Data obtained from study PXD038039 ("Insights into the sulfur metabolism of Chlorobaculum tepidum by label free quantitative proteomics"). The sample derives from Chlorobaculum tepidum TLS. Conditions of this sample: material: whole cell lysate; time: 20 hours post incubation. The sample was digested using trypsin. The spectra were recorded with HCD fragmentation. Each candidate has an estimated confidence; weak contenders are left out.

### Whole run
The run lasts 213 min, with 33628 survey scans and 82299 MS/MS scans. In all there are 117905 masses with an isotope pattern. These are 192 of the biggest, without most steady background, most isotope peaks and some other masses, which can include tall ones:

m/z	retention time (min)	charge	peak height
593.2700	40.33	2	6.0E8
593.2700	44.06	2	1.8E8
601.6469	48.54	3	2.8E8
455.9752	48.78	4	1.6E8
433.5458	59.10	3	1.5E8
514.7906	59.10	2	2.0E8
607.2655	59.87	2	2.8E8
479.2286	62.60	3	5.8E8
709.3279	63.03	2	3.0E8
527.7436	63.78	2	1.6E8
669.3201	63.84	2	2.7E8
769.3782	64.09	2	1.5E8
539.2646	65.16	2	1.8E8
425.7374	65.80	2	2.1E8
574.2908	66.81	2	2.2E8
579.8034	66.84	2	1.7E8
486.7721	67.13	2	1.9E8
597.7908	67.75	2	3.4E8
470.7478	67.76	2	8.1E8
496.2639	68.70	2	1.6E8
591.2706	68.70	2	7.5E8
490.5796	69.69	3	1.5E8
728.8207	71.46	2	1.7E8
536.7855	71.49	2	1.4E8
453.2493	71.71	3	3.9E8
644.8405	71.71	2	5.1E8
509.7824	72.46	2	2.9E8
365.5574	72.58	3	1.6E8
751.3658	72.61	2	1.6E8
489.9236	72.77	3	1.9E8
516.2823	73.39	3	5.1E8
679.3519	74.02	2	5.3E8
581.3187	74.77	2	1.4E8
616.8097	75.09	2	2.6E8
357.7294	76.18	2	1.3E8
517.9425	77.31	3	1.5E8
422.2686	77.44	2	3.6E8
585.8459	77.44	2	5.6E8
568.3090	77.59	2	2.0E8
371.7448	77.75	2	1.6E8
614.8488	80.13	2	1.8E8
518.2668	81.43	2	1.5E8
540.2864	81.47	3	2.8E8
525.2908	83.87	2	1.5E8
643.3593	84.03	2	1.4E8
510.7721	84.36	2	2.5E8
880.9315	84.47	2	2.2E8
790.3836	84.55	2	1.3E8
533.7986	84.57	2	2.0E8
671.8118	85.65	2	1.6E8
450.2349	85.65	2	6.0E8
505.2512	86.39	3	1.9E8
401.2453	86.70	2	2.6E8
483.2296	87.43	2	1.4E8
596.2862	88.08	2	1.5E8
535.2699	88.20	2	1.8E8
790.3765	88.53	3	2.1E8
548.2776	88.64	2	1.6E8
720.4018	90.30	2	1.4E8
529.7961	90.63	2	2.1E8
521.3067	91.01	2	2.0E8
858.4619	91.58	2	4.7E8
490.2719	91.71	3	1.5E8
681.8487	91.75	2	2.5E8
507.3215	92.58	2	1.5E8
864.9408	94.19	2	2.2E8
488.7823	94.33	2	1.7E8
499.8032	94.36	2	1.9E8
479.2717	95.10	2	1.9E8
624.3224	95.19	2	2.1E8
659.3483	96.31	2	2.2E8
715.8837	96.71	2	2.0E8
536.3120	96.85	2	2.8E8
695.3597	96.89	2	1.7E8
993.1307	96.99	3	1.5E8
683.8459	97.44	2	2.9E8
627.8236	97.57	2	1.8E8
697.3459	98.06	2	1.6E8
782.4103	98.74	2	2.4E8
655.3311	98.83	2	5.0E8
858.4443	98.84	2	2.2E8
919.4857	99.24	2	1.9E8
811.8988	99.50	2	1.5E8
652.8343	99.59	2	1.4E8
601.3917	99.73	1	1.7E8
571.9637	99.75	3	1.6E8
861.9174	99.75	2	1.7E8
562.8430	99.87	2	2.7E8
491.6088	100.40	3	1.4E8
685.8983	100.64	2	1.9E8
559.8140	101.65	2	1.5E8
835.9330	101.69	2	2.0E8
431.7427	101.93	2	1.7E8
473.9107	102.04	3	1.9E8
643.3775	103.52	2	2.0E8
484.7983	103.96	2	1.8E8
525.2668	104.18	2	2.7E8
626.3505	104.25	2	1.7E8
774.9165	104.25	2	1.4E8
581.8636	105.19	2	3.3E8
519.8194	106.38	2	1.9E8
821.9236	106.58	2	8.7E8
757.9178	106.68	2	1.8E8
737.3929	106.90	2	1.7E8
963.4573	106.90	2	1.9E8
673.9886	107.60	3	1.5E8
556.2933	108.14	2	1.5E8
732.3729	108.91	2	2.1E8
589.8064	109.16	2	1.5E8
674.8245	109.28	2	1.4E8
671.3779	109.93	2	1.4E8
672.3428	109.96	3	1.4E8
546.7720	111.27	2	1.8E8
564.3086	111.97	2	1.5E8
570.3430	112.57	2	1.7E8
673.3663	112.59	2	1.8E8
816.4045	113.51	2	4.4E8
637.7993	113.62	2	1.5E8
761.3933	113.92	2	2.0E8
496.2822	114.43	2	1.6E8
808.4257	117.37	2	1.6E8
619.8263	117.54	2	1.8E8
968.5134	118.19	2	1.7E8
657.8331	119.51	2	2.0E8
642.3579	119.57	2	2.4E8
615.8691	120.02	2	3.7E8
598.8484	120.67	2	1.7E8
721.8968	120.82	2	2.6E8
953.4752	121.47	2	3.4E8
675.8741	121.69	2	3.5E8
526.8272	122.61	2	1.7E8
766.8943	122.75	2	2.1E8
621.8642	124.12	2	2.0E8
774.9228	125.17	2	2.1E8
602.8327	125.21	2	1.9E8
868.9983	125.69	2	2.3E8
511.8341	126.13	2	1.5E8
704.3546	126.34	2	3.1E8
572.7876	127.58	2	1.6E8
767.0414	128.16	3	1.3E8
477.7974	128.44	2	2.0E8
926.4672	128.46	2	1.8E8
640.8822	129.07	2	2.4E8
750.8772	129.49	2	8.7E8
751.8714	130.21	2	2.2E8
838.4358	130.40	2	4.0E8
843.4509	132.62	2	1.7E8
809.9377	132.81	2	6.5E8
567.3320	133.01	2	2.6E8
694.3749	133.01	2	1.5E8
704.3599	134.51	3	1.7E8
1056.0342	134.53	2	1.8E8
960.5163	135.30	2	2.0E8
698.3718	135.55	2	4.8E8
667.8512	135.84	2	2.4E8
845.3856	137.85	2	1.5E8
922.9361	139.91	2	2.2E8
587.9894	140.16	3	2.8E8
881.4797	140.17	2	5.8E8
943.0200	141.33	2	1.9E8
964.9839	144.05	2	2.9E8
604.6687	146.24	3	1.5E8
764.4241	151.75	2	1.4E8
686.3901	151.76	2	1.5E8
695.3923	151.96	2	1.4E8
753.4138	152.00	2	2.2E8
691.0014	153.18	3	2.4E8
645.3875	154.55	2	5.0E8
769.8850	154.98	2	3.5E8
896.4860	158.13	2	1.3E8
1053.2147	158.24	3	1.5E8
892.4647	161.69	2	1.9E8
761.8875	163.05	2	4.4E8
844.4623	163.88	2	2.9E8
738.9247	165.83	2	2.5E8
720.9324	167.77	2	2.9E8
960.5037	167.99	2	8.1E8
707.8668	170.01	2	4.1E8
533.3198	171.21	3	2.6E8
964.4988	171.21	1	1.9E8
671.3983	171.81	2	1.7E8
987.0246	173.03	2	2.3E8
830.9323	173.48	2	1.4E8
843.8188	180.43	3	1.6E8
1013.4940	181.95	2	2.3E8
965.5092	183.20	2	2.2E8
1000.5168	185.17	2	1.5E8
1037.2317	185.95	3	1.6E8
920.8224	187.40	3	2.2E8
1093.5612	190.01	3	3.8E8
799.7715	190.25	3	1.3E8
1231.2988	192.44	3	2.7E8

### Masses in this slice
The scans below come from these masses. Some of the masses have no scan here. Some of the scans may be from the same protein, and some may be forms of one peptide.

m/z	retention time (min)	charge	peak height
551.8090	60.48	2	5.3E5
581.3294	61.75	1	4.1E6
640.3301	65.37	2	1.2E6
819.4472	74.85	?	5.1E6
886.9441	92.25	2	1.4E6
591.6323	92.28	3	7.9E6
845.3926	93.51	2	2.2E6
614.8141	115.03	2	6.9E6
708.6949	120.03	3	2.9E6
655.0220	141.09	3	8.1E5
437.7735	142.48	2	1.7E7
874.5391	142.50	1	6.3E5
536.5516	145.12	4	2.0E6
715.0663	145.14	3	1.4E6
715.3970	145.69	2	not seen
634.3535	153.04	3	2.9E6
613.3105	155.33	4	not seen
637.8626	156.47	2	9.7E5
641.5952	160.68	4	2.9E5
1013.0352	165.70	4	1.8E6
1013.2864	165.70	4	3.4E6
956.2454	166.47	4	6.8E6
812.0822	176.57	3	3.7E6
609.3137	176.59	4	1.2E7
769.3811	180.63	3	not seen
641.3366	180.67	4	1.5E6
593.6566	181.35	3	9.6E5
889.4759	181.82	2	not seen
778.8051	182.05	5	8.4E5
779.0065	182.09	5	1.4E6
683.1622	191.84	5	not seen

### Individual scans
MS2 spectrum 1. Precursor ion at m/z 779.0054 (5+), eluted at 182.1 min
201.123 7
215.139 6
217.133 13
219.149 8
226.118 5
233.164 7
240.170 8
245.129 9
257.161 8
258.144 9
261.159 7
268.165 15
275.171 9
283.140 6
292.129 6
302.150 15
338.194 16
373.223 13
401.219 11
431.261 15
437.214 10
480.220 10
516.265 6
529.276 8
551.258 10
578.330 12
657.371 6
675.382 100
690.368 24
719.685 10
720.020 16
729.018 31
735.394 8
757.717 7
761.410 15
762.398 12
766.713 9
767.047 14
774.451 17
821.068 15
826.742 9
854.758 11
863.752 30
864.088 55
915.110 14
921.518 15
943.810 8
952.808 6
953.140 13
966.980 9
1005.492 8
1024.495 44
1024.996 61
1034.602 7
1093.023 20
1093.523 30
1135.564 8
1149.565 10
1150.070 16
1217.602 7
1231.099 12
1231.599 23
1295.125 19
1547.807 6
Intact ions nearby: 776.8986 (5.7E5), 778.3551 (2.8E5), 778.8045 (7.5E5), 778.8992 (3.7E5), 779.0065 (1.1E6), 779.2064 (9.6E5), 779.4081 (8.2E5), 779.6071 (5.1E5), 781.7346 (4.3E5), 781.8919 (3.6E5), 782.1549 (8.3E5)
Fragment matches: 275.171 y2, 431.261 y4, 578.330 y5, 675.382 y6, 338.194 y6++, 774.451 y7, 921.518 y8, 1034.602 y9, 690.368 b6, 1005.492 b8, 966.980 b16++, 1024.495 b17++, 1093.023 b18++, 729.018 b18+++, 1149.565 b19++, 766.713 b19+++, 1231.099 b20++, 821.068 b20+++, 1295.125 b21++, 863.752 b21+++, 915.110 b23+++, 952.808 b24+++, 257.161 y2-H2O, 258.144 y2-NH3, 201.123 int(TV), 215.139 int(IT), 217.133 int(PF-CO), 226.118 int(QP), 233.164 int(LF-CO), 245.129 int(PF), 261.159 int(LF), 268.165 int(PGL), 283.140 int(QPG), 292.129 int(YQ), 302.150 int(PFG), 401.219 int(VPFG), 529.276 int(PFGVQ), 767.047 b19+++ isotope, 864.088 b21+++ isotope, 953.140 b24+++ isotope, 1024.996 b17++ isotope, 1093.523 b18++ isotope, 1150.070 b19++ isotope, 1231.599 b20++ isotope
First choice: RHLPADWEITVIDRDDDHIYQPGLLFVPFGVQK isolated at M+1
Chance of being right: 0.98
Other contenders: none found

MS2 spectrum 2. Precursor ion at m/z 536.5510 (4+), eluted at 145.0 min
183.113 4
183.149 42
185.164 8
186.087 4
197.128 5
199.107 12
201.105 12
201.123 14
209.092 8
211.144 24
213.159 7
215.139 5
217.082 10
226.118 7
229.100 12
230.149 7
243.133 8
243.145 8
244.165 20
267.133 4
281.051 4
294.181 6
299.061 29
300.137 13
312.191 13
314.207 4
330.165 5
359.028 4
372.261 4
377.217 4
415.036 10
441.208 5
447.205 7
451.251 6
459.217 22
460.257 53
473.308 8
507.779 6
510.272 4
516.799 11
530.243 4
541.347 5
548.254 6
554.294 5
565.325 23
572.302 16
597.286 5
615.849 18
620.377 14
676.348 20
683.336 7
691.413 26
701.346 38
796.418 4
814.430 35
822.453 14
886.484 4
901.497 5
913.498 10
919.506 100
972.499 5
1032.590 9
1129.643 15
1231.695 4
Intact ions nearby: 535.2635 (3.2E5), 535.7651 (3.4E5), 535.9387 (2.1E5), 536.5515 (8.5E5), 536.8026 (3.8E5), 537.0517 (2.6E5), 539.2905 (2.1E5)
Fragment matches: 244.165 y2, 372.261 y3, 473.308 y4, 620.377 y5, 691.413 y6, 822.453 y7, 919.506 y8, 460.257 y8++, 1032.590 y9, 516.799 y9++, 1129.643 y10, 565.325 y10++, 377.217 y10+++, 615.849 y11++, 243.145 b2, 459.217 b4, 572.302 b5, 701.346 b6, 814.430 b7, 913.498 b8, 507.779 b9++, 901.497 y8-H2O, 451.251 y8-H2O++, 226.118 b2-NH3, 441.208 b4-H2O, 554.294 b5-H2O, 683.336 b6-H2O, 796.418 b7-H2O, 183.113 int(VT-H2O), 183.149 int(PL-CO), 185.164 int(LV-CO), 199.107 int(TP), 201.105 int(PM-CO), 201.123 int(VT), 211.144 int(PL), 213.159 int(LV), 215.139 int(EI-CO), 217.082 int(SE), 229.100 int(PM), 230.149 int(TK), 243.133 int(EI), 294.181 int(TPL-H2O), 300.137 int(PMA), 312.191 int(TPL), 314.207 int(LVT), 330.165 int(SEI), 447.205 int(PMAF), 510.272 int(PLPMA), 548.254 int(PMAFT), 676.348 int(PMAFTK)
First choice: NKSEIELVTPLPMAFTKPK
Chance of being right: 0.99
Other contenders: none found

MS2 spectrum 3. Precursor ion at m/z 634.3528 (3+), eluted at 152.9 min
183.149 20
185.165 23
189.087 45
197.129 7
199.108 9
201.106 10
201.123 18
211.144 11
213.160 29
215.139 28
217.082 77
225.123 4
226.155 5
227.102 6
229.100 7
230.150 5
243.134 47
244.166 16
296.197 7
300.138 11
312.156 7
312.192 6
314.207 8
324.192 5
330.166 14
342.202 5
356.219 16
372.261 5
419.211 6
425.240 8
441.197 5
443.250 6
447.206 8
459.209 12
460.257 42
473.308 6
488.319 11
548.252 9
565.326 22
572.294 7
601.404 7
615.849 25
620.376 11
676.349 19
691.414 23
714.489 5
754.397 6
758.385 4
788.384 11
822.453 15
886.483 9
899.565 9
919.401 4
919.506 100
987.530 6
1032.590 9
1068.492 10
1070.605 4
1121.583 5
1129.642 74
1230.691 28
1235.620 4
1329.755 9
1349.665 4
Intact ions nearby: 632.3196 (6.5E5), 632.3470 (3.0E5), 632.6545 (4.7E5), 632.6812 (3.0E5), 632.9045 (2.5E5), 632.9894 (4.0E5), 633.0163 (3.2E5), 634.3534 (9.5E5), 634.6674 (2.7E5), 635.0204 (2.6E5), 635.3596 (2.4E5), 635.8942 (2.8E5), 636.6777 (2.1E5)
Relative to scan 2, this peptide measures about 242.14 Da lighter. Shared peaks include scan 2's y6, y7, y8, y8++, y9, y10, y10++ and y11++. Moved by the same mass: that scan's b4 to 217.082 (b2 here), b5 to 330.166 (b3 here), b6 to 459.209 (b4 here), b7 to 572.294 (b5 here).
Fragment matches: 244.166 y2, 372.261 y3, 473.308 y4, 620.376 y5, 691.414 y6, 822.453 y7, 919.506 y8, 460.257 y8++, 1032.590 y9, 1129.642 y10, 565.326 y10++, 1230.691 y11, 615.849 y11++, 1329.755 y12, 217.082 b2, 330.166 b3, 459.209 b4, 572.294 b5, 226.155 y2-H2O, 312.156 b3-H2O, 441.197 b4-H2O, 754.397 b7-H2O, 189.087 a2, 183.149 int(PL-CO), 185.165 int(LV-CO), 199.108 int(TP), 201.106 int(PM-CO), 201.123 int(VT), 211.144 int(PL), 213.160 int(LV), 215.139 int(EI-CO), 225.123 int(EI-H2O), 229.100 int(PM), 230.150 int(TK), 243.134 int(EI), 296.197 int(LVT-H2O), 300.138 int(PMA), 312.192 int(TPL), 314.207 int(LVT), 324.192 int(ELV-H2O), 342.202 int(ELV), 356.219 int(IEL), 443.250 int(ELVT), 447.206 int(PMAF), 548.252 int(PMAFT), 676.349 int(PMAFTK)
First choice: SEIELVTPLPMAFTKPK
Chance of being right: 0.99
Other contenders: none found

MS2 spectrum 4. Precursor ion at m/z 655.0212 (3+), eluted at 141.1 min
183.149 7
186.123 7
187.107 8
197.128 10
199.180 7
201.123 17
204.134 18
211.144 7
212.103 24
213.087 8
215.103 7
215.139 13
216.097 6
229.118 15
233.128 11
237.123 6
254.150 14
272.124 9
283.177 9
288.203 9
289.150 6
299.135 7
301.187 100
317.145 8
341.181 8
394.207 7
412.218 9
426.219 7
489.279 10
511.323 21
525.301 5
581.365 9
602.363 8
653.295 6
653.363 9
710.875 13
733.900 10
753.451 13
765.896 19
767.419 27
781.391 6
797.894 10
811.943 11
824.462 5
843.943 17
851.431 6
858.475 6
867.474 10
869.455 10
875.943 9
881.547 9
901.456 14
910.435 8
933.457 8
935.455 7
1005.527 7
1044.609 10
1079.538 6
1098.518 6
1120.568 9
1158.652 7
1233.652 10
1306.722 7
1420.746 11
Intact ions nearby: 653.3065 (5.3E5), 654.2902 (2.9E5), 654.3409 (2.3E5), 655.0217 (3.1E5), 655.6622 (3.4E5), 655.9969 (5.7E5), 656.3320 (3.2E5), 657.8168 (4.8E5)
Fragment matches: 204.134 y2, 301.187 y3, 511.323 y5, 753.451 y7, 881.547 y8, 1044.609 y9, 1158.652 y10, 653.363 y11++, 1420.746 y12, 710.875 y12++, 767.419 y13++, 867.474 y15++, 317.145 b4, 186.123 y2-H2O, 187.107 y2-NH3, 283.177 y3-H2O, 858.475 y15-H2O++, 212.103 b3-H2O, 299.135 b4-H2O, 412.218 b5-H2O, 525.301 b6-H2O, 289.150 a4, 183.149 int(PL-CO), 201.123 int(SL), 211.144 int(PL), 229.118 int(ID)
First choice: GTASLIDFNYKIEPLPGK
Chance of being right: 0.99
Other contenders: none found

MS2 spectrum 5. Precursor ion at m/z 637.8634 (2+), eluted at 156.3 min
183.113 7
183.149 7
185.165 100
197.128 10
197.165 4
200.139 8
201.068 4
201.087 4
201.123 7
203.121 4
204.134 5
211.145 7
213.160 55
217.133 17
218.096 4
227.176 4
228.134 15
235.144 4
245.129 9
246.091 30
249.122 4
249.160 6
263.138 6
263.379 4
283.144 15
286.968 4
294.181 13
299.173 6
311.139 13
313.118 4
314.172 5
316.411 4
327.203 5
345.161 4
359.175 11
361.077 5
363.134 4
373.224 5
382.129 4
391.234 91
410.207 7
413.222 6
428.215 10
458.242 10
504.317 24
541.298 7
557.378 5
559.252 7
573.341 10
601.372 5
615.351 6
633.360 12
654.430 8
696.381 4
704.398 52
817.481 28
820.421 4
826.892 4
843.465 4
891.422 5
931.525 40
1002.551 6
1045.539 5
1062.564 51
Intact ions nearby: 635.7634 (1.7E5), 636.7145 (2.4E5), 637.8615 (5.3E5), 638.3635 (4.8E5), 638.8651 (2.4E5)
Fragment matches: 294.181 y2, 391.234 y3, 504.317 y4, 633.360 y5, 704.398 y6, 817.481 y7, 931.525 y8, 1062.564 y9, 213.160 b2, 458.242 b4, 373.224 y3-H2O, 615.351 y5-H2O, 1045.539 y9-NH3, 185.165 a2, 183.149 int(LP-CO), 200.139 int(NI-CO), 201.087 int(AE), 211.145 int(LP), 217.133 int(PF-CO), 218.096 int(MN-CO), 228.134 int(NI), 245.129 int(PF), 246.091 int(MN), 299.173 int(NIA), 314.172 int(IAE), 345.161 int(VMN), 359.175 int(MNI), 428.215 int(NIAE)
First choice: LVMNIAELPFK
Chance of being right: 0.99
Other contenders: none found

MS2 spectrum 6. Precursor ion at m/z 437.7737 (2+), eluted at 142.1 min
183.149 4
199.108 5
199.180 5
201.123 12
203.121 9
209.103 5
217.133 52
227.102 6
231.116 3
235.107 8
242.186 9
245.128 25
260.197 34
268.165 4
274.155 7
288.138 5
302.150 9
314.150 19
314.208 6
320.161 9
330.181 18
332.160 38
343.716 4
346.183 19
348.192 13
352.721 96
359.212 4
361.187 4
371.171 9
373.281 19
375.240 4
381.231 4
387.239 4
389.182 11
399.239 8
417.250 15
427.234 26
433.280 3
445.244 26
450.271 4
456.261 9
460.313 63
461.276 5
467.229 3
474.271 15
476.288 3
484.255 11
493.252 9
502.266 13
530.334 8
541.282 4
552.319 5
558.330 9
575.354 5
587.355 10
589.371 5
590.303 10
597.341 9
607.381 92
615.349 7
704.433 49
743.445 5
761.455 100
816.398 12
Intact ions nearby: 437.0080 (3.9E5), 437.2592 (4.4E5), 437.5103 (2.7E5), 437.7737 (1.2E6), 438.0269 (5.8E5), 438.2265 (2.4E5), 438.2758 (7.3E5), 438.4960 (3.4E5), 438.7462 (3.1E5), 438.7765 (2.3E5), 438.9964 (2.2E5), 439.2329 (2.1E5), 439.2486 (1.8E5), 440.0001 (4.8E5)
Fragment matches: 260.197 y2, 373.281 y3, 460.313 y4, 607.381 y5, 704.433 y6, 352.721 y6++, 761.455 y7, 381.231 y7++, 268.165 b3, 502.266 b5, 615.349 b6, 242.186 y2-H2O, 589.371 y5-H2O, 343.716 y6-H2O++, 743.445 y7-H2O, 484.255 b5-H2O, 597.341 b6-H2O, 474.271 a5, 587.355 a6, 201.123 int(SL), 217.133 int(PF-CO), 235.107 int(FS), 245.128 int(PF), 302.150 int(GPF), 314.150 int(PFS-H2O), 314.208 int(SLL), 330.181 int(FSL-H2O), 332.160 int(PFS), 348.192 int(FSL), 389.182 int(GPFS), 445.244 int(PFSL), 461.276 int(FSLL), 558.330 int(PFSLL)
First choice: LGPFSLLK
Chance of being right: 0.99
Other contenders: none found
Looks chimeric with: KFVTVLLKPEPFGNR, 4+, precursor 437.01. Ions: 346.183 y3, 375.240 b3, 476.288 b4, 493.252 y4, 575.354 b5, 590.303 y5, 816.398 y7

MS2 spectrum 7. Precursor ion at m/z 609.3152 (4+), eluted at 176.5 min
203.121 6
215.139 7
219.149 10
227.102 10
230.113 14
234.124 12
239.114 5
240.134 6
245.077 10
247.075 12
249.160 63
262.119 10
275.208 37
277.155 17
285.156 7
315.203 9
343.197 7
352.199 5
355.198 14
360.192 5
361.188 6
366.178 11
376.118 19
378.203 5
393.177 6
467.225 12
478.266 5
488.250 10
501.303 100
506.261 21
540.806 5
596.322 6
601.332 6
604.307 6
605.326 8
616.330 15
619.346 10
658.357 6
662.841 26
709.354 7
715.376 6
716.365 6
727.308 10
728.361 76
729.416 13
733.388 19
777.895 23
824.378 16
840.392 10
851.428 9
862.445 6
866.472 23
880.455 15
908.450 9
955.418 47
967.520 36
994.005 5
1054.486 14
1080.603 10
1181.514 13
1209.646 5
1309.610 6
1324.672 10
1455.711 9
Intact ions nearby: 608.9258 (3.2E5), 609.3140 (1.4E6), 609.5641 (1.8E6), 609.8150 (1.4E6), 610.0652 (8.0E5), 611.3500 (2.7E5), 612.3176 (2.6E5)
Fragment matches: 275.208 y2, 501.303 y4, 616.330 y5, 729.416 y6, 866.472 y7, 967.520 y8, 1080.603 y9, 540.806 y9++, 1209.646 y10, 605.326 y10++, 1324.672 y11, 662.841 y11++, 1455.711 y12, 728.361 y12++, 777.895 y13++, 851.428 y14++, 908.450 y15++, 277.155 b2, 378.203 b3, 506.261 b5, 619.346 b6, 733.388 b7, 880.455 b8, 596.322 y10-H2O++, 360.192 b3-H2O, 488.250 b5-H2O, 601.332 b6-H2O, 715.376 b7-H2O, 716.365 b7-NH3, 862.445 b8-H2O, 249.160 a2, 478.266 a5, 215.139 int(IT), 227.102 int(PE), 230.113 int(TAG), 234.124 int(NF-CO), 239.114 int(TH), 245.077 int(DE), 247.075 int(MD), 262.119 int(NF), 285.156 int(GIN), 343.197 int(ITAG), 352.199 int(ITH), 355.198 int(PEK), 361.188 int(NFV), 366.178 int(HID), 376.118 int(MDE), 467.225 int(THID)
First choice: YITAGINFVMDEITHIDPEKK
Chance of being right: 0.99
Other contenders: none found

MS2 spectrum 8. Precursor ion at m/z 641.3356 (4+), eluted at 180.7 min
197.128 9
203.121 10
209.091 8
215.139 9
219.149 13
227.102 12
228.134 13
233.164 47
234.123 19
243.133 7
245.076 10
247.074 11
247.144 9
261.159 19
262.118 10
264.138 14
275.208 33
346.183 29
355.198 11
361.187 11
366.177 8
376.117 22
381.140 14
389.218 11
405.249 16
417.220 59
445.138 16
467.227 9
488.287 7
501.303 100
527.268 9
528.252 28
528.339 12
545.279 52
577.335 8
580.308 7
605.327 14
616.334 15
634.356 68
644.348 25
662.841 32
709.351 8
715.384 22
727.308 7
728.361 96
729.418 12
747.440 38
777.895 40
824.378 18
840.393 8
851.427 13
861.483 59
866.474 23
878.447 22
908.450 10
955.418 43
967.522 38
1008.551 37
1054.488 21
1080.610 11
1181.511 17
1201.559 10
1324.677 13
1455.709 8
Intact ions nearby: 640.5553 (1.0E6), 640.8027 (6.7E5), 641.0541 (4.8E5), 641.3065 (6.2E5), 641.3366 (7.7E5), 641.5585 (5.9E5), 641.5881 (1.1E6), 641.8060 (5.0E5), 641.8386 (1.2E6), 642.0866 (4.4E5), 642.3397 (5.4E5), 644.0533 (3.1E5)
Against scan 7, this peptide measures about 128.08 Da heavier. Recurring here: that scan's y10++, y11, y11++, y12, y12++, y13++, y14++ and y15++. Moved by the same mass: that scan's b5 to 634.356 (b6 here), b6 to 747.440 (b7 here), b7 to 861.483 (b8 here), b8 to 1008.551 (b9 here).
Fragment matches: 275.208 y2, 501.303 y4, 616.334 y5, 729.418 y6, 866.474 y7, 967.522 y8, 1080.610 y9, 605.327 y10++, 1324.677 y11, 662.841 y11++, 1455.709 y12, 728.361 y12++, 777.895 y13++, 851.427 y14++, 908.450 y15++, 405.249 b3, 577.335 b5, 634.356 b6, 747.440 b7, 861.483 b8, 1008.551 b9, 488.287 b4-H2O, 197.128 int(IT-H2O), 209.091 int(PE-H2O), 215.139 int(IT), 219.149 int(FV-CO), 227.102 int(PE), 228.134 int(IN), 234.123 int(NF-CO), 243.133 int(EI), 245.076 int(DE), 247.074 int(MD), 247.144 int(FV), 262.118 int(NF), 355.198 int(PEK), 361.187 int(NFV), 366.177 int(HID), 376.117 int(MDE), 467.227 int(THID)
First choice: KYITAGINFVMDEITHIDPEKK
Chance of being right: 0.99
Other contenders: none found

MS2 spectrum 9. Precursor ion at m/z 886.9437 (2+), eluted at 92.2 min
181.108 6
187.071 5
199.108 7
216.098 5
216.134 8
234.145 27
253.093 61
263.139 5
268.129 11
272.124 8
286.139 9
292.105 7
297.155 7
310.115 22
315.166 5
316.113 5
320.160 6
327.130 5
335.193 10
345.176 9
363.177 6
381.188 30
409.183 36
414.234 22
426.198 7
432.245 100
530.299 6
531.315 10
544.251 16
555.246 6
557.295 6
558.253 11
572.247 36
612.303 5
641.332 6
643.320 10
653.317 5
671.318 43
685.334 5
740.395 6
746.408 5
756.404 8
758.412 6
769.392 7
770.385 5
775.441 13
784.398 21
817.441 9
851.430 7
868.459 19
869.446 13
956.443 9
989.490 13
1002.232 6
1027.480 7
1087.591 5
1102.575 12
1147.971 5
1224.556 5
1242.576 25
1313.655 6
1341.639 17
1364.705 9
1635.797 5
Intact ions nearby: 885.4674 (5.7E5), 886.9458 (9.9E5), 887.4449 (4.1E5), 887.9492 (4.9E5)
Fragment matches: 234.145 y2, 335.193 y3, 432.245 y4, 531.315 y5, 746.408 y7, 817.441 y8, 989.490 y10, 1102.575 y11, 1364.705 y13, 253.093 b2, 310.115 b3, 409.183 b4, 572.247 b5, 671.318 b6, 784.398 b7, 956.443 b9, 1027.480 b10, 1242.576 b12, 1341.639 b13, 216.134 y2-H2O, 414.234 y4-H2O, 292.105 b3-H2O, 1224.556 b12-H2O, 381.188 a4, 544.251 a5, 643.320 a6, 756.404 a7, 1313.655 a13, 187.071 int(DA), 199.108 int(PT), 216.098 int(TN), 263.139 int(VY), 272.124 int(DGV), 286.139 int(IGD), 297.155 int(TNV-H2O), 315.166 int(TNV), 320.160 int(GVY)
First choice: HDGVYVIGDATNVPTSK
Chance of being right: 0.99
Other contenders: none found

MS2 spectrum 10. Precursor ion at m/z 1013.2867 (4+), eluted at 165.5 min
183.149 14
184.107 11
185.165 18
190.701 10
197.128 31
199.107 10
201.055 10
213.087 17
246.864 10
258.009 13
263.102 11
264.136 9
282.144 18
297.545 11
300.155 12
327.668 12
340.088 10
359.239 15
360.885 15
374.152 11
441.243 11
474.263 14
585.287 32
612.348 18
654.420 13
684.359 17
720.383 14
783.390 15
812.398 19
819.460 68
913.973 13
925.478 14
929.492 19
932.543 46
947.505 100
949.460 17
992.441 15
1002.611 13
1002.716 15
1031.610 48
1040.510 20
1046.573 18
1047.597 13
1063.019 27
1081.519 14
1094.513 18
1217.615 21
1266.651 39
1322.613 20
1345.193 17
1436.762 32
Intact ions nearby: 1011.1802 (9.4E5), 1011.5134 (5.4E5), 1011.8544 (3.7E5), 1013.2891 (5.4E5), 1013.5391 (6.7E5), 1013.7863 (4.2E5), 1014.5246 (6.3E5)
Fragment matches: 612.348 y5, 947.505 y8, 1046.573 y9, 1266.651 y11, 1436.762 y13, 1063.019 y20++, 1217.615 y23++, 720.383 b6, 819.460 b7, 932.543 b8, 1031.610 b9, 929.492 y8-H2O, 197.128 int(VP), 199.107 int(PT), 213.087 int(DP), 282.144 int(PTT-H2O), 300.155 int(PTT), 585.287 int(PTTIGD)
First choice: VKYDTLVIVPTTIGDPVISNSGIDDGIGYVPTHHNTLK isolated at M+1
Chance of being right: 0.90
Other contenders: none found

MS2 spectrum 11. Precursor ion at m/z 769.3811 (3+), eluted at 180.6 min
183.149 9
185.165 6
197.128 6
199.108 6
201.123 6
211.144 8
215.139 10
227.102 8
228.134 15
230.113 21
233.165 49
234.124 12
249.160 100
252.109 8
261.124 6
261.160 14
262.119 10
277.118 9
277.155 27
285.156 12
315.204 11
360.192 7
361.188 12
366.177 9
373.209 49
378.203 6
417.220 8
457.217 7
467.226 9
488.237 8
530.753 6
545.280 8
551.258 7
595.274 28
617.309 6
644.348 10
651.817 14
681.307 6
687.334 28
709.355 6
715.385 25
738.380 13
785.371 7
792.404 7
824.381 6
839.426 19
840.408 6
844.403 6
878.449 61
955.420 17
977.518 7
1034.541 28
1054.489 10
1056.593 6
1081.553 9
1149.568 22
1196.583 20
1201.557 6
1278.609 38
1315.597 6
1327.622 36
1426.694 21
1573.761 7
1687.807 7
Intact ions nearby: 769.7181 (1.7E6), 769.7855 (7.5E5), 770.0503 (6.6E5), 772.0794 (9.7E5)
Against scan 7, this peptide measures about 128.11 Da lighter. Shared peaks include scan 7's b2 and b3. Shifted by that mass, divided by the ion's charge: that scan's y8 to 839.426 (y7 here), y10 to 1081.553 (y9 here), y11 to 1196.583 (y10 here), y12 to 1327.622 (y11 here), y15++ to 844.403 (y14++ here).
Fragment matches: 373.209 y3, 488.237 y4, 738.380 y6, 839.426 y7, 1081.553 y9, 1196.583 y10, 1327.622 y11, 1426.694 y12, 1573.761 y13, 1687.807 y14, 844.403 y14++, 277.155 b2, 378.203 b3, 360.192 b3-H2O, 715.385 b7-H2O, 249.160 a2, 230.113 int(TAG), 285.156 int(GIN), 361.188 int(NFV), 366.177 int(HID), 467.226 int(THID)
First choice: YITAGINFVMDEITHIDPEK
Chance of being right: 0.99
Other contenders: none found

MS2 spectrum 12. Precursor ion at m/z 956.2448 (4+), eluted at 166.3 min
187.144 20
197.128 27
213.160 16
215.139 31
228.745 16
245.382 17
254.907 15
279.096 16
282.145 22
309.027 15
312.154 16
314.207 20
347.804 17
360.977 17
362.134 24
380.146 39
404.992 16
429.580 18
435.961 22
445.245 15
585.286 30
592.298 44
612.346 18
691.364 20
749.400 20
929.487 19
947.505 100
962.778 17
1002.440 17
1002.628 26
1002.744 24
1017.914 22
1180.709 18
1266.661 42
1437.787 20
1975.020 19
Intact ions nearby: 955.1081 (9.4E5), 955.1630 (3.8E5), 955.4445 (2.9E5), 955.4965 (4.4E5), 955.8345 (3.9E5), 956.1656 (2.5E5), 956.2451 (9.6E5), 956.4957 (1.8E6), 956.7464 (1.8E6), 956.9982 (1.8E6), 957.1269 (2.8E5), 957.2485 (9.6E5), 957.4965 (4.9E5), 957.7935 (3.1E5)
Fragment matches: 612.346 y5, 749.400 y6, 947.505 y8, 1266.661 y11, 279.096 b2, 380.146 b3, 592.298 b5, 929.487 y8-H2O, 362.134 b3-H2O, 312.154 int(DPV), 314.207 int(TLV), 585.286 int(PTTIGD)
First choice: YDTLVIVPTTIGDPVISNSGIDDGIGYVPTHHNTLK
Chance of being right: 0.60
Other contenders: none found

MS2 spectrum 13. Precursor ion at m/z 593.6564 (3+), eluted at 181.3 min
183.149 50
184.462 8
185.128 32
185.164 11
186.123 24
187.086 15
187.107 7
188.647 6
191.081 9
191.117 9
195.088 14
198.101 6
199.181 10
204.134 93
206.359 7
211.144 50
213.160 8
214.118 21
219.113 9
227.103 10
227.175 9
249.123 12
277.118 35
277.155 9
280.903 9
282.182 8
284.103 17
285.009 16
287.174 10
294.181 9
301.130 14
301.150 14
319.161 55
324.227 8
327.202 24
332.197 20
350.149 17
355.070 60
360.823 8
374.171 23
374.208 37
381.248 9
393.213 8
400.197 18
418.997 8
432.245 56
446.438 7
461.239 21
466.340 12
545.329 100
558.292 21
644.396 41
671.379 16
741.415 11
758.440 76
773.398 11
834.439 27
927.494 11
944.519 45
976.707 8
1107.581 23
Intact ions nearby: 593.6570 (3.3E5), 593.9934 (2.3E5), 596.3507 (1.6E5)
Fragment matches: 204.134 y2, 319.161 y3, 432.245 y4, 545.329 y5, 644.396 y6, 758.440 y7, 944.519 y8, 1107.581 y9, 185.128 b2, 332.197 b3, 461.239 b4, 558.292 b5, 671.379 b6, 834.439 b7, 186.123 y2-H2O, 187.107 y2-NH3, 301.150 y3-H2O, 741.415 y7-NH3, 927.494 y8-NH3, 183.149 int(PL-CO), 185.164 int(VL-CO), 191.117 int(AF-CO), 199.181 int(LL-CO), 211.144 int(PL), 213.160 int(VL), 214.118 int(NV), 219.113 int(AF), 227.103 int(EP), 227.175 int(LL), 249.123 int(FE-CO), 277.118 int(FE), 277.155 int(LY), 301.130 int(WN), 327.202 int(NVL), 350.149 int(YW), 374.171 int(FEP), 374.208 int(PLY), 400.197 int(WNV), 773.398 int(PLYWNV)
First choice: LAFEPLYWNVLLDGK isolated at M+1
Chance of being right: 0.99
Other contenders: none found

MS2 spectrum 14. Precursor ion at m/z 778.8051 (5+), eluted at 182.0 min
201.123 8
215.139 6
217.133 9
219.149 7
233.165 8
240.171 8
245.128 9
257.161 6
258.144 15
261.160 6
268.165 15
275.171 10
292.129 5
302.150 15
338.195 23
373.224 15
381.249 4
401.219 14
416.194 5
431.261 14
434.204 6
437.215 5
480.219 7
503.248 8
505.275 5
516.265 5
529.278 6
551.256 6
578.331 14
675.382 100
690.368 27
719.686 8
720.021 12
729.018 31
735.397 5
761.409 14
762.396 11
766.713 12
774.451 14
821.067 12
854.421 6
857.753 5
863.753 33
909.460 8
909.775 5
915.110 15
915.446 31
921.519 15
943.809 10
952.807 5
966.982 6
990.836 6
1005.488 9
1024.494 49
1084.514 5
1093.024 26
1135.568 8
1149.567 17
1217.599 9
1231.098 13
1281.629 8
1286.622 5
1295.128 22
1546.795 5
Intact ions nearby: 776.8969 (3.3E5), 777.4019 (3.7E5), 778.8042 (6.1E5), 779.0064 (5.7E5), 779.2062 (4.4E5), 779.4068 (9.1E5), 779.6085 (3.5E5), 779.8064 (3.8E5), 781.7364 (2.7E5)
Fragment matches: 275.171 y2, 431.261 y4, 578.331 y5, 675.382 y6, 338.195 y6++, 774.451 y7, 921.519 y8, 690.368 b6, 1005.488 b8, 503.248 b8++, 1546.795 b13, 909.460 b15++, 966.982 b16++, 1024.494 b17++, 1093.024 b18++, 729.018 b18+++, 1149.567 b19++, 766.713 b19+++, 1231.098 b20++, 821.067 b20+++, 1295.128 b21++, 863.753 b21+++, 915.110 b23+++, 952.807 b24+++, 257.161 y2-H2O, 258.144 y2-NH3, 1084.514 b18-NH3++, 1286.622 b21-NH3++, 201.123 int(TV), 215.139 int(IT), 217.133 int(PF-CO), 233.165 int(LF-CO), 245.128 int(PF), 261.160 int(LF), 268.165 int(PGL), 292.129 int(YQ), 302.150 int(PFG), 381.249 int(PGLL), 401.219 int(VPFG), 529.278 int(PFGVQ), 915.446 b23+++ isotope
First choice: RHLPADWEITVIDRDDDHIYQPGLLFVPFGVQK
Chance of being right: 0.99
Other contenders: none found

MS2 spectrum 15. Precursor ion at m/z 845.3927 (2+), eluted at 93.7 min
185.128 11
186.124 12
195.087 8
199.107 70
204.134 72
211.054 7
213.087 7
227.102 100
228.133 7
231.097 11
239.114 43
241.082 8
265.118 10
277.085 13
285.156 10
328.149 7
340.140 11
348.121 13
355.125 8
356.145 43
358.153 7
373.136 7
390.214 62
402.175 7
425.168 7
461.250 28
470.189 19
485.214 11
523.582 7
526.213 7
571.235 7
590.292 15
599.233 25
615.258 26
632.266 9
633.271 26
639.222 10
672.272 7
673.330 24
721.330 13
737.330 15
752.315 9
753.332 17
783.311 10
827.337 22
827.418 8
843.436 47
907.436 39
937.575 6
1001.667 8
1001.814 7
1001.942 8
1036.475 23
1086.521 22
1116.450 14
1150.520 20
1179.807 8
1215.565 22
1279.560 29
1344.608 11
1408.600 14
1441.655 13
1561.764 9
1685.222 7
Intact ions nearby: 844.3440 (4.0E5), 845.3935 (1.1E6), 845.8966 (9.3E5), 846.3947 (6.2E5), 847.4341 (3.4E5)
Fragment matches: 204.134 y2, 390.214 y3, 461.250 y4, 590.292 y5, 737.330 y6, 907.436 y8, 1036.475 y9, 1150.520 y10, 1279.560 y11, 1408.600 y12, 753.332 y13++, 185.128 b2, 186.124 y2-H2O, 673.330 y6-CH4SO, 843.436 y8-CH4SO, 1086.521 y10-CH4SO, 1215.565 y11-CH4SO, 1344.608 y12-CH4SO, 1441.655 y13-CH4SO, 721.330 y13-CH4SO++, 348.121 int(M[+15.9949]EA), 355.125 int(EEN-H2O), 356.145 int(PEE), 373.136 int(EEN), 470.189 int(PEEN), 599.233 int(PEENE)
First choice: IAPEENEGLM[+15.9949]EAWGK
Chance of being right: 0.99
Other contenders: none found

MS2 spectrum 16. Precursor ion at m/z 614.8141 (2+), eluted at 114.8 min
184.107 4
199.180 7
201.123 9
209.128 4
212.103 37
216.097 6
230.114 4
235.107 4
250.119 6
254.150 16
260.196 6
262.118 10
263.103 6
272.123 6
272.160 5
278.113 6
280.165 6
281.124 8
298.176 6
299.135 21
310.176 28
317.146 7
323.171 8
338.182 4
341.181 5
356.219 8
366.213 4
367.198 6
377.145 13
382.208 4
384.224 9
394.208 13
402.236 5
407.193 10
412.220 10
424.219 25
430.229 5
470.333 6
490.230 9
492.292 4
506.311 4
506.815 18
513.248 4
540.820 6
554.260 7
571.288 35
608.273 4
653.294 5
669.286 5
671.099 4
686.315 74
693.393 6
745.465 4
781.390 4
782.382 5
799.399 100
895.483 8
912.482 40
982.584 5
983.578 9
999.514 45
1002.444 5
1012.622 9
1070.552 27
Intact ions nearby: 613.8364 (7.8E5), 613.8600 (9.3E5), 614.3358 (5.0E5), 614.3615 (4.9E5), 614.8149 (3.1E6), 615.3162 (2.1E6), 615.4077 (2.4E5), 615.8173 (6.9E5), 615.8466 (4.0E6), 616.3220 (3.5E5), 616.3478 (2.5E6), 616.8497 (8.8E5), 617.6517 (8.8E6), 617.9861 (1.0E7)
Compared with scan 4, the neutral mass is about 734.43 Da lighter. The peaks in common include scan 4's b4. Moved by the same mass: scan 4's y9 to 310.176 (y2 here), y10 to 424.219 (y3 here), y12 to 686.315 (y5 here).
Fragment matches: 310.176 y2, 424.219 y3, 571.288 y4, 686.315 y5, 799.399 y6, 912.482 y7, 999.514 y8, 1070.552 y9, 230.114 b3, 317.146 b4, 430.229 b5, 407.193 y3-NH3, 554.260 y4-NH3, 669.286 y5-NH3, 781.390 y6-H2O, 212.103 b3-H2O, 299.135 b4-H2O, 412.220 b5-H2O, 402.236 a5, 201.123 int(SL), 235.107 int(DF-CO), 250.119 int(NY-CO), 254.150 int(ASL-H2O), 262.118 int(FN), 263.103 int(DF), 272.160 int(ASL), 278.113 int(NY), 377.145 int(DFN), 490.230 int(IDFN)
First choice: GTASLIDFNYK
Chance of being right: 0.99
Other contenders: none found

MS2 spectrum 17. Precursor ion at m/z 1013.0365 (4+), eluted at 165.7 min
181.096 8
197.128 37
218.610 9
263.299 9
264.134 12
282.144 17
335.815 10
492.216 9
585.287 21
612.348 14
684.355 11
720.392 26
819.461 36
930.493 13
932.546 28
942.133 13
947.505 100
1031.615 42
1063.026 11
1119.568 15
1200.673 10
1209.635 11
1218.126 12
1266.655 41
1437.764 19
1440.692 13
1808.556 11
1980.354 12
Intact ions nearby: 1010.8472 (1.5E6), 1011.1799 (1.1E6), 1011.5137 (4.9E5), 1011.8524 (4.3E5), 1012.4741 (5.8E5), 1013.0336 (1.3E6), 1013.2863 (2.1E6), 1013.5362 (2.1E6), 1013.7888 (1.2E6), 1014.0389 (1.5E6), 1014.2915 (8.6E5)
Fragment matches: 612.348 y5, 947.505 y8, 1209.635 y10, 1266.655 y11, 1063.026 y20++, 1119.568 y21++, 720.392 b6, 819.461 b7, 932.546 b8, 1031.615 b9, 197.128 int(VP), 585.287 int(PTTIGD)
First choice: VKYDTLVIVPTTIGDPVISNSGIDDGIGYVPTHHNTLK
Chance of being right: 0.90
Other contenders: none found

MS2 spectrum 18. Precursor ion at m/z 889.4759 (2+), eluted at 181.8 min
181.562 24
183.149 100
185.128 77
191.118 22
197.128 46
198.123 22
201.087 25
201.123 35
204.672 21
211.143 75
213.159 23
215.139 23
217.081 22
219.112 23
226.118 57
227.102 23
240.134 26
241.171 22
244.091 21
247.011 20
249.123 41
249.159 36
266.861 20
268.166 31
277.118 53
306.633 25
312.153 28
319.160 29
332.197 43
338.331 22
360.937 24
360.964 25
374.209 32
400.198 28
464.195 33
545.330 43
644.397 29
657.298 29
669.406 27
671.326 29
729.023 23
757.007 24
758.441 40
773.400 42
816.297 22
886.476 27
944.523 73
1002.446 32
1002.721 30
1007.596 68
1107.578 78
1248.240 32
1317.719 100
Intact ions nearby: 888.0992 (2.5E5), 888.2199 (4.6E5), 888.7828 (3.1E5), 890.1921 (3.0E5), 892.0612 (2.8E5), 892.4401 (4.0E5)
Fragment matches: 319.160 y3, 545.330 y5, 644.397 y6, 758.441 y7, 944.523 y8, 1107.578 y9, 1317.719 y11, 185.128 b2, 332.197 b3, 374.209 int(PLY), 400.198 int(WNV), 464.195 int(YWN), 773.400 int(PLYWNV)
First choice: LAFEPLYWNVLLDGK
Chance of being right: 0.99
Other contenders: none found

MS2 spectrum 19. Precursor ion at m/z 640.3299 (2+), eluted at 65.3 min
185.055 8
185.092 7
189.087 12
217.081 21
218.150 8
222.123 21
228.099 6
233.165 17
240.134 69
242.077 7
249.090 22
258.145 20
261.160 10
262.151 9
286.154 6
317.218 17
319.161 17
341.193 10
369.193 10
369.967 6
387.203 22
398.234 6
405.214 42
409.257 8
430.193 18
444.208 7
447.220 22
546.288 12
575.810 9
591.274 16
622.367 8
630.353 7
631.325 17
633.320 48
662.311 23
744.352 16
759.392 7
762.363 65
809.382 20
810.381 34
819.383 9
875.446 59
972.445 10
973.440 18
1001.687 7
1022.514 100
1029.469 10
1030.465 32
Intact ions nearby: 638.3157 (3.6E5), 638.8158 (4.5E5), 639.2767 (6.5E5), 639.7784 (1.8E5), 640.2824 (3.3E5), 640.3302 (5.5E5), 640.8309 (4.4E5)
Fragment matches: 319.161 y3, 447.220 y4, 546.288 y5, 633.320 y6, 762.363 y7, 875.446 y8, 1022.514 y9, 575.810 y10++, 258.145 b2, 405.214 b3, 430.193 y4-NH3, 744.352 y7-H2O, 240.134 b2-H2O, 387.203 b3-H2O, 631.325 parent-H2O++, 189.087 int(ES-CO), 217.081 int(ES), 233.165 int(FI-CO), 261.160 int(FI), 444.208 int(ESVQ)
First choice: EKFIESVQGDK
Chance of being right: 0.99
Other contenders: none found
Looks chimeric with: M[+15.9949]TGYFAAEESR, 2+, precursor 639.28. Ions: 249.090 b2, 262.151 y2, 591.274 y5, 662.311 y6, 809.382 y7, 972.445 y8, 1029.469 y9

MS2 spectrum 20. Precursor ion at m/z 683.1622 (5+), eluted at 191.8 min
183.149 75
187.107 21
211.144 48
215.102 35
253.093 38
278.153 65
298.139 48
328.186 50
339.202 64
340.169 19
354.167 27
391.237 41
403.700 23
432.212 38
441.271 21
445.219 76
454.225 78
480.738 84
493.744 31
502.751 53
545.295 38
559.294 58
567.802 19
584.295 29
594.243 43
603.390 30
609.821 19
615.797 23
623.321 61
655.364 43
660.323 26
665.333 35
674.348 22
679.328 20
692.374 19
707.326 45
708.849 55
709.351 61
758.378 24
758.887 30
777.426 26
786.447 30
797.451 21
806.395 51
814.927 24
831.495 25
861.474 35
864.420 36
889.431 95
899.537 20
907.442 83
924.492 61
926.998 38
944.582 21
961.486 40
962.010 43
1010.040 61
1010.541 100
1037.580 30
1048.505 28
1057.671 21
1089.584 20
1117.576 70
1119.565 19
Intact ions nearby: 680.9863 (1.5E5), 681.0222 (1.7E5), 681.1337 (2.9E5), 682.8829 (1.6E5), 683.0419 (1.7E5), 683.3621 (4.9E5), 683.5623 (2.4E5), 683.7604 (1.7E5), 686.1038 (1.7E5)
Fragment matches: 278.153 y2, 391.237 y3, 603.390 y5, 831.495 y7, 944.582 y8, 1057.671 y9, 861.474 y15++, 1010.040 y18++, 253.093 b2, 594.243 b5, 707.326 b6, 354.167 b6++, 806.395 b7, 403.700 b7++, 907.442 b8, 454.225 b8++, 502.751 b9++, 1117.576 b10, 559.294 b10++, 623.321 b11++, 889.431 b8-H2O, 445.219 b8-H2O++, 493.744 b9-H2O++, 679.328 a6, 1089.584 a10, 183.149 int(PI-CO), 187.107 int(DV-CO), 211.144 int(PI), 215.102 int(DV), 298.139 int(PAE), 328.186 int(IDV), 339.202 int(PIQ), 441.271 int(LIDV), 1010.541 y18++ isotope
First choice: DHFGHLVTPIQFPAEEGFGHHILIDVLLMK isolated at M+1
Chance of being right: 0.90
Other contenders: none found

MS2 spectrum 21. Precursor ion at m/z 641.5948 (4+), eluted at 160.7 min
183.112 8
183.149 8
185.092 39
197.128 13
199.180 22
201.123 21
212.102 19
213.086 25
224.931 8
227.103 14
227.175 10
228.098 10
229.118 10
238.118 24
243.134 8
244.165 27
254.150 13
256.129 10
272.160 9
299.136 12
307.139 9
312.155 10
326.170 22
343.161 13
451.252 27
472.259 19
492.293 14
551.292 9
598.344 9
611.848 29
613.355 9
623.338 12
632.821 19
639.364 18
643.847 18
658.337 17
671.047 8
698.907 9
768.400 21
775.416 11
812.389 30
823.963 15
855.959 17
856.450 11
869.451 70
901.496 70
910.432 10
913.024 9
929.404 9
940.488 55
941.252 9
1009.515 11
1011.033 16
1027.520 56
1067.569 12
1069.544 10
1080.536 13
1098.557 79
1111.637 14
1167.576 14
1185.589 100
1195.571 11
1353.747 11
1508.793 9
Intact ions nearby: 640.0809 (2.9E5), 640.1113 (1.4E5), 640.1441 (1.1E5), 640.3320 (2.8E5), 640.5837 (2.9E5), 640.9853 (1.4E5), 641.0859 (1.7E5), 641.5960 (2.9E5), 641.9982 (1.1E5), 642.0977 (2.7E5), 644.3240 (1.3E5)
Relative to scan 4, the neutral mass is about 600.31 Da heavier. Shifted by that mass, divided by the ion's charge: that scan's y3 to 901.496 (y8 here), y5 to 1111.637 (y10 here), y7 to 1353.747 (y12 here), y12++ to 1011.033 (y17++ here), y13++ to 1067.569 (y18++ here).
Fragment matches: 244.165 y2, 472.259 y4, 901.496 y8, 451.252 y8++, 1111.637 y10, 1353.747 y12, 1011.033 y17++, 1067.569 y18++, 658.337 b7, 212.102 b3-H2O, 299.136 b4-H2O, 254.150 int(ASL-H2O), 272.160 int(ASL)
First choice: GTASLIDFNYKIEPLPGKFPMPK
Chance of being right: 0.90
Other contenders: none found

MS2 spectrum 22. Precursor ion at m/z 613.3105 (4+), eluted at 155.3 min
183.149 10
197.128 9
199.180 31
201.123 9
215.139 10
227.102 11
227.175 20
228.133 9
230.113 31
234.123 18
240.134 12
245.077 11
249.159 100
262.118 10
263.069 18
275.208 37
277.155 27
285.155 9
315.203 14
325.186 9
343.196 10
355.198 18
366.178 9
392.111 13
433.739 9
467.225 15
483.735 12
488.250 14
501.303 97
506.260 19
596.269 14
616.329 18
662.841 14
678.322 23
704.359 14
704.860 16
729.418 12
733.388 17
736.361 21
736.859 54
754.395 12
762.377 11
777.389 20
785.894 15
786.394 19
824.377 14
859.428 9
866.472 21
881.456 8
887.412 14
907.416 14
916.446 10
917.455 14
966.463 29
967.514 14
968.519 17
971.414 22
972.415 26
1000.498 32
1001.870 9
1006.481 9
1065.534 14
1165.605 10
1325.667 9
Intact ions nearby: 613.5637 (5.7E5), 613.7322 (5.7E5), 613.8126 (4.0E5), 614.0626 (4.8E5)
Relative to scan 7, this peptide measures about 15.98 Da heavier. Recurring here: scan 7's b7, y2, y4, y5, y6, y7, y8 and y11++. Shifted by that mass, divided by the ion's charge: scan 7's y12++ to 736.361, y13++ to 785.894, y14++ to 859.428, y15++ to 916.446.
Fragment matches: 275.208 y2, 501.303 y4, 616.329 y5, 729.418 y6, 866.472 y7, 433.739 y7++, 967.514 y8, 662.841 y11++, 736.361 y12++, 785.894 y13++, 859.428 y14++, 916.446 y15++, 277.155 b2, 506.260 b5, 733.388 b7, 704.359 y12-CH4SO++, 488.250 b5-H2O, 966.463 b17-H2O++, 249.159 a2, 197.128 int(IT-H2O), 215.139 int(IT), 227.102 int(PE), 230.113 int(TAG), 234.123 int(NF-CO), 245.077 int(DE), 262.118 int(NF), 263.069 int(M[+15.9949]D), 285.155 int(GIN), 343.196 int(ITAG), 355.198 int(PEK), 366.178 int(HID), 392.111 int(M[+15.9949]DE), 467.225 int(THID), 704.860 y12-CH4SO++ isotope, 786.394 y13++ isotope, 968.519 y8 isotope
First choice: YITAGINFVM[+15.9949]DEITHIDPEKK
Chance of being right: 0.99
Other contenders: none found
Looks chimeric with: INHPSEVVELDQPIKVVVVGFDENTKR, 5+, precursor 613.13. Ions: 228.133 b2, 678.322 b6, 762.377 y6, 777.389 b7, 1065.534 y9

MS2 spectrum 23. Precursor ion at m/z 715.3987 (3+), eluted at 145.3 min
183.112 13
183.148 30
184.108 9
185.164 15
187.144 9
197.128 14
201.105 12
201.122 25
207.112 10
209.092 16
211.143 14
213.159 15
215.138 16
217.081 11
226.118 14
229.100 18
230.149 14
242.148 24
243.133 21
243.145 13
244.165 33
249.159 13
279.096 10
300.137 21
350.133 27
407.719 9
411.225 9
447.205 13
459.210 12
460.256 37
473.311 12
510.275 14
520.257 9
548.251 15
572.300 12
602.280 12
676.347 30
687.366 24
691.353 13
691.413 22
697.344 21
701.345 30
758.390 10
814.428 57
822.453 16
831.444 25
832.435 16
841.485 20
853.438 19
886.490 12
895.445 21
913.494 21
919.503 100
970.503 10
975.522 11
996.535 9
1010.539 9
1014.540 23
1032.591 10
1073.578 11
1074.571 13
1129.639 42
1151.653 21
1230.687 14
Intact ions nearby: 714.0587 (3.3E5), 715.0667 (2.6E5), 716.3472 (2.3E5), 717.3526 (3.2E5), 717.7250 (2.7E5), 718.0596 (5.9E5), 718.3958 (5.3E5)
Fragment matches: 244.165 y2, 473.311 y4, 691.413 y6, 822.453 y7, 919.503 y8, 460.256 y8++, 1032.591 y9, 1129.639 y10, 1230.687 y11, 243.145 b2, 572.300 b5, 701.345 b6, 814.428 b7, 407.719 b7++, 913.494 b8, 1014.540 b9, 226.118 b2-NH3, 996.535 b9-H2O, 300.137 int(PMA), 447.205 int(PMAF), 459.210 int(SEIE), 510.275 int(PLPMA), 548.251 int(PMAFT), 676.347 int(PMAFTK)
First choice: NKSEIELVTPLPMAFTKPK isolated at M+1
Chance of being right: 0.99
Other contenders: none found

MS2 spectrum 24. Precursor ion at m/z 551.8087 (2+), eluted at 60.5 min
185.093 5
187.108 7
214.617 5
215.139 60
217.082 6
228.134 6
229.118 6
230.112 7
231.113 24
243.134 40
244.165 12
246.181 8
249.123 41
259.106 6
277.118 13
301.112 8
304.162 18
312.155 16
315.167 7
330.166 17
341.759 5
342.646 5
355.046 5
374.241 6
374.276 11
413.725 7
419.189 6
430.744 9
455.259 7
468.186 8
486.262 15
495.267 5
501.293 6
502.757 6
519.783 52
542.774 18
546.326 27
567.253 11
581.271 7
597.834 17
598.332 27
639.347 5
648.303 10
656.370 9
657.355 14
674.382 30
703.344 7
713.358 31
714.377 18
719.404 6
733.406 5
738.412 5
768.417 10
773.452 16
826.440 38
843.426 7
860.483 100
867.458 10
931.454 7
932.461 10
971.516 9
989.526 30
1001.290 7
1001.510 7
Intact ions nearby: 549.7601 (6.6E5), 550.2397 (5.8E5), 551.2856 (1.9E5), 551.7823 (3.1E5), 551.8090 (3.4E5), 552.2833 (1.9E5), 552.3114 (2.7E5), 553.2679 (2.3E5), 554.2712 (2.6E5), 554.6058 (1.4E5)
Fragment matches: 246.181 y2, 374.276 y3, 546.326 y5, 674.382 y6, 773.452 y7, 860.483 y8, 430.744 y8++, 989.526 y9, 495.267 y9++, 243.134 b2, 330.166 b3, 656.370 y6-H2O, 657.355 y6-NH3, 971.516 y9-H2O, 486.262 y9-H2O++, 312.155 b3-H2O, 215.139 a2, 187.108 int(SV), 217.082 int(ES), 228.134 int(VQ), 301.112 int(QGD), 315.167 int(SVQ)
First choice: IESVQGDKVK
Chance of being right: 0.99
Other contenders: none found

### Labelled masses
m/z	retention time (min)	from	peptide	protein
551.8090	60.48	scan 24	IESVQGDKVK	Sulfide dehydrogenase, flavoprotein subunit, putative (Q8KDM1)
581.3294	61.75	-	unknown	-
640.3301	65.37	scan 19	EKFIESVQGDK	Sulfide dehydrogenase, flavoprotein subunit, putative (Q8KDM1)
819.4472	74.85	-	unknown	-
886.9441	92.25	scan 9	HDGVYVIGDATNVPTSK	Sulfide dehydrogenase, flavoprotein subunit, putative (Q8KDM1)
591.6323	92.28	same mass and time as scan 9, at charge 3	HDGVYVIGDATNVPTSK	Sulfide dehydrogenase, flavoprotein subunit, putative (Q8KDM1)
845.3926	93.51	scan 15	IAPEENEGLM[+15.9949]EAWGK	Sulfide dehydrogenase, flavoprotein subunit, putative (Q8KDM1)
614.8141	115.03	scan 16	GTASLIDFNYK	Sulfide dehydrogenase, flavoprotein subunit, putative (Q8KDM1)
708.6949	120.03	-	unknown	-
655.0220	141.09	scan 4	GTASLIDFNYKIEPLPGK	Sulfide dehydrogenase, flavoprotein subunit, putative (Q8KDM1)
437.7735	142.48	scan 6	LGPFSLLK	Sulfide dehydrogenase, flavoprotein subunit, putative (Q8KDM1)
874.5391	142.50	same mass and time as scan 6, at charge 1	LGPFSLLK	Sulfide dehydrogenase, flavoprotein subunit, putative (Q8KDM1)
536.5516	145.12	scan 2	NKSEIELVTPLPMAFTKPK	Sulfide dehydrogenase, flavoprotein subunit, putative (Q8KDM1)
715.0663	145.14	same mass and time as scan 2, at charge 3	NKSEIELVTPLPMAFTKPK	Sulfide dehydrogenase, flavoprotein subunit, putative (Q8KDM1)
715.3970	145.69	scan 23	NKSEIELVTPLPMAFTKPK isolated at M+1	Sulfide dehydrogenase, flavoprotein subunit, putative (Q8KDM1)
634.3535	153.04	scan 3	SEIELVTPLPMAFTKPK	Sulfide dehydrogenase, flavoprotein subunit, putative (Q8KDM1)
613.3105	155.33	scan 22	YITAGINFVM[+15.9949]DEITHIDPEKK	Sulfide dehydrogenase, flavoprotein subunit, putative (Q8KDM1)
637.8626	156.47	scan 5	LVMNIAELPFK	Sulfide dehydrogenase, flavoprotein subunit, putative (Q8KDM1)
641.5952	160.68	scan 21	GTASLIDFNYKIEPLPGKFPMPK	Sulfide dehydrogenase, flavoprotein subunit, putative (Q8KDM1)
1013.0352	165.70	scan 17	VKYDTLVIVPTTIGDPVISNSGIDDGIGYVPTHHNTLK	Sulfide dehydrogenase, flavoprotein subunit, putative (Q8KDM1)
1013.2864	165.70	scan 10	VKYDTLVIVPTTIGDPVISNSGIDDGIGYVPTHHNTLK isolated at M+1	Sulfide dehydrogenase, flavoprotein subunit, putative (Q8KDM1)
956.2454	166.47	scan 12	YDTLVIVPTTIGDPVISNSGIDDGIGYVPTHHNTLK (uncertain)	Sulfide dehydrogenase, flavoprotein subunit, putative (Q8KDM1), if the peptide is right
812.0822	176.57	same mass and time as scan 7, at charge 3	YITAGINFVMDEITHIDPEKK	Sulfide dehydrogenase, flavoprotein subunit, putative (Q8KDM1)
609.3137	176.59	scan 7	YITAGINFVMDEITHIDPEKK	Sulfide dehydrogenase, flavoprotein subunit, putative (Q8KDM1)
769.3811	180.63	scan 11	YITAGINFVMDEITHIDPEK	Sulfide dehydrogenase, flavoprotein subunit, putative (Q8KDM1)
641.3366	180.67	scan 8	KYITAGINFVMDEITHIDPEKK	Sulfide dehydrogenase, flavoprotein subunit, putative (Q8KDM1)
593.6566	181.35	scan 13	LAFEPLYWNVLLDGK isolated at M+1	Sulfide dehydrogenase, flavoprotein subunit, putative (Q8KDM1)
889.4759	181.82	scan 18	LAFEPLYWNVLLDGK	Sulfide dehydrogenase, flavoprotein subunit, putative (Q8KDM1)
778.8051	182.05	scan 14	RHLPADWEITVIDRDDDHIYQPGLLFVPFGVQK	Sulfide dehydrogenase, flavoprotein subunit, putative (Q8KDM1)
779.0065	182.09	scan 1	RHLPADWEITVIDRDDDHIYQPGLLFVPFGVQK isolated at M+1	Sulfide dehydrogenase, flavoprotein subunit, putative (Q8KDM1)
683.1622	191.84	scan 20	DHFGHLVTPIQFPAEEGFGHHILIDVLLMK isolated at M+1	fusA-2

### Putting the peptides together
- Scans 1, 2, 3, 4, 5, 6, 7, 8, 9, 10, 11, 13, 14, 15, 16, 17, 18, 19, 21, 22, 23 and 24: 17 peptides of Sulfide dehydrogenase, flavoprotein subunit, putative (CT1025, Q8KDM1). These scans cover residues 23-55, 65-86, 108-122, 148-158, 181-199, 228-276, 280-296, 338-368 and 378-392 of its 408 residues. Scan 12 may belong here too.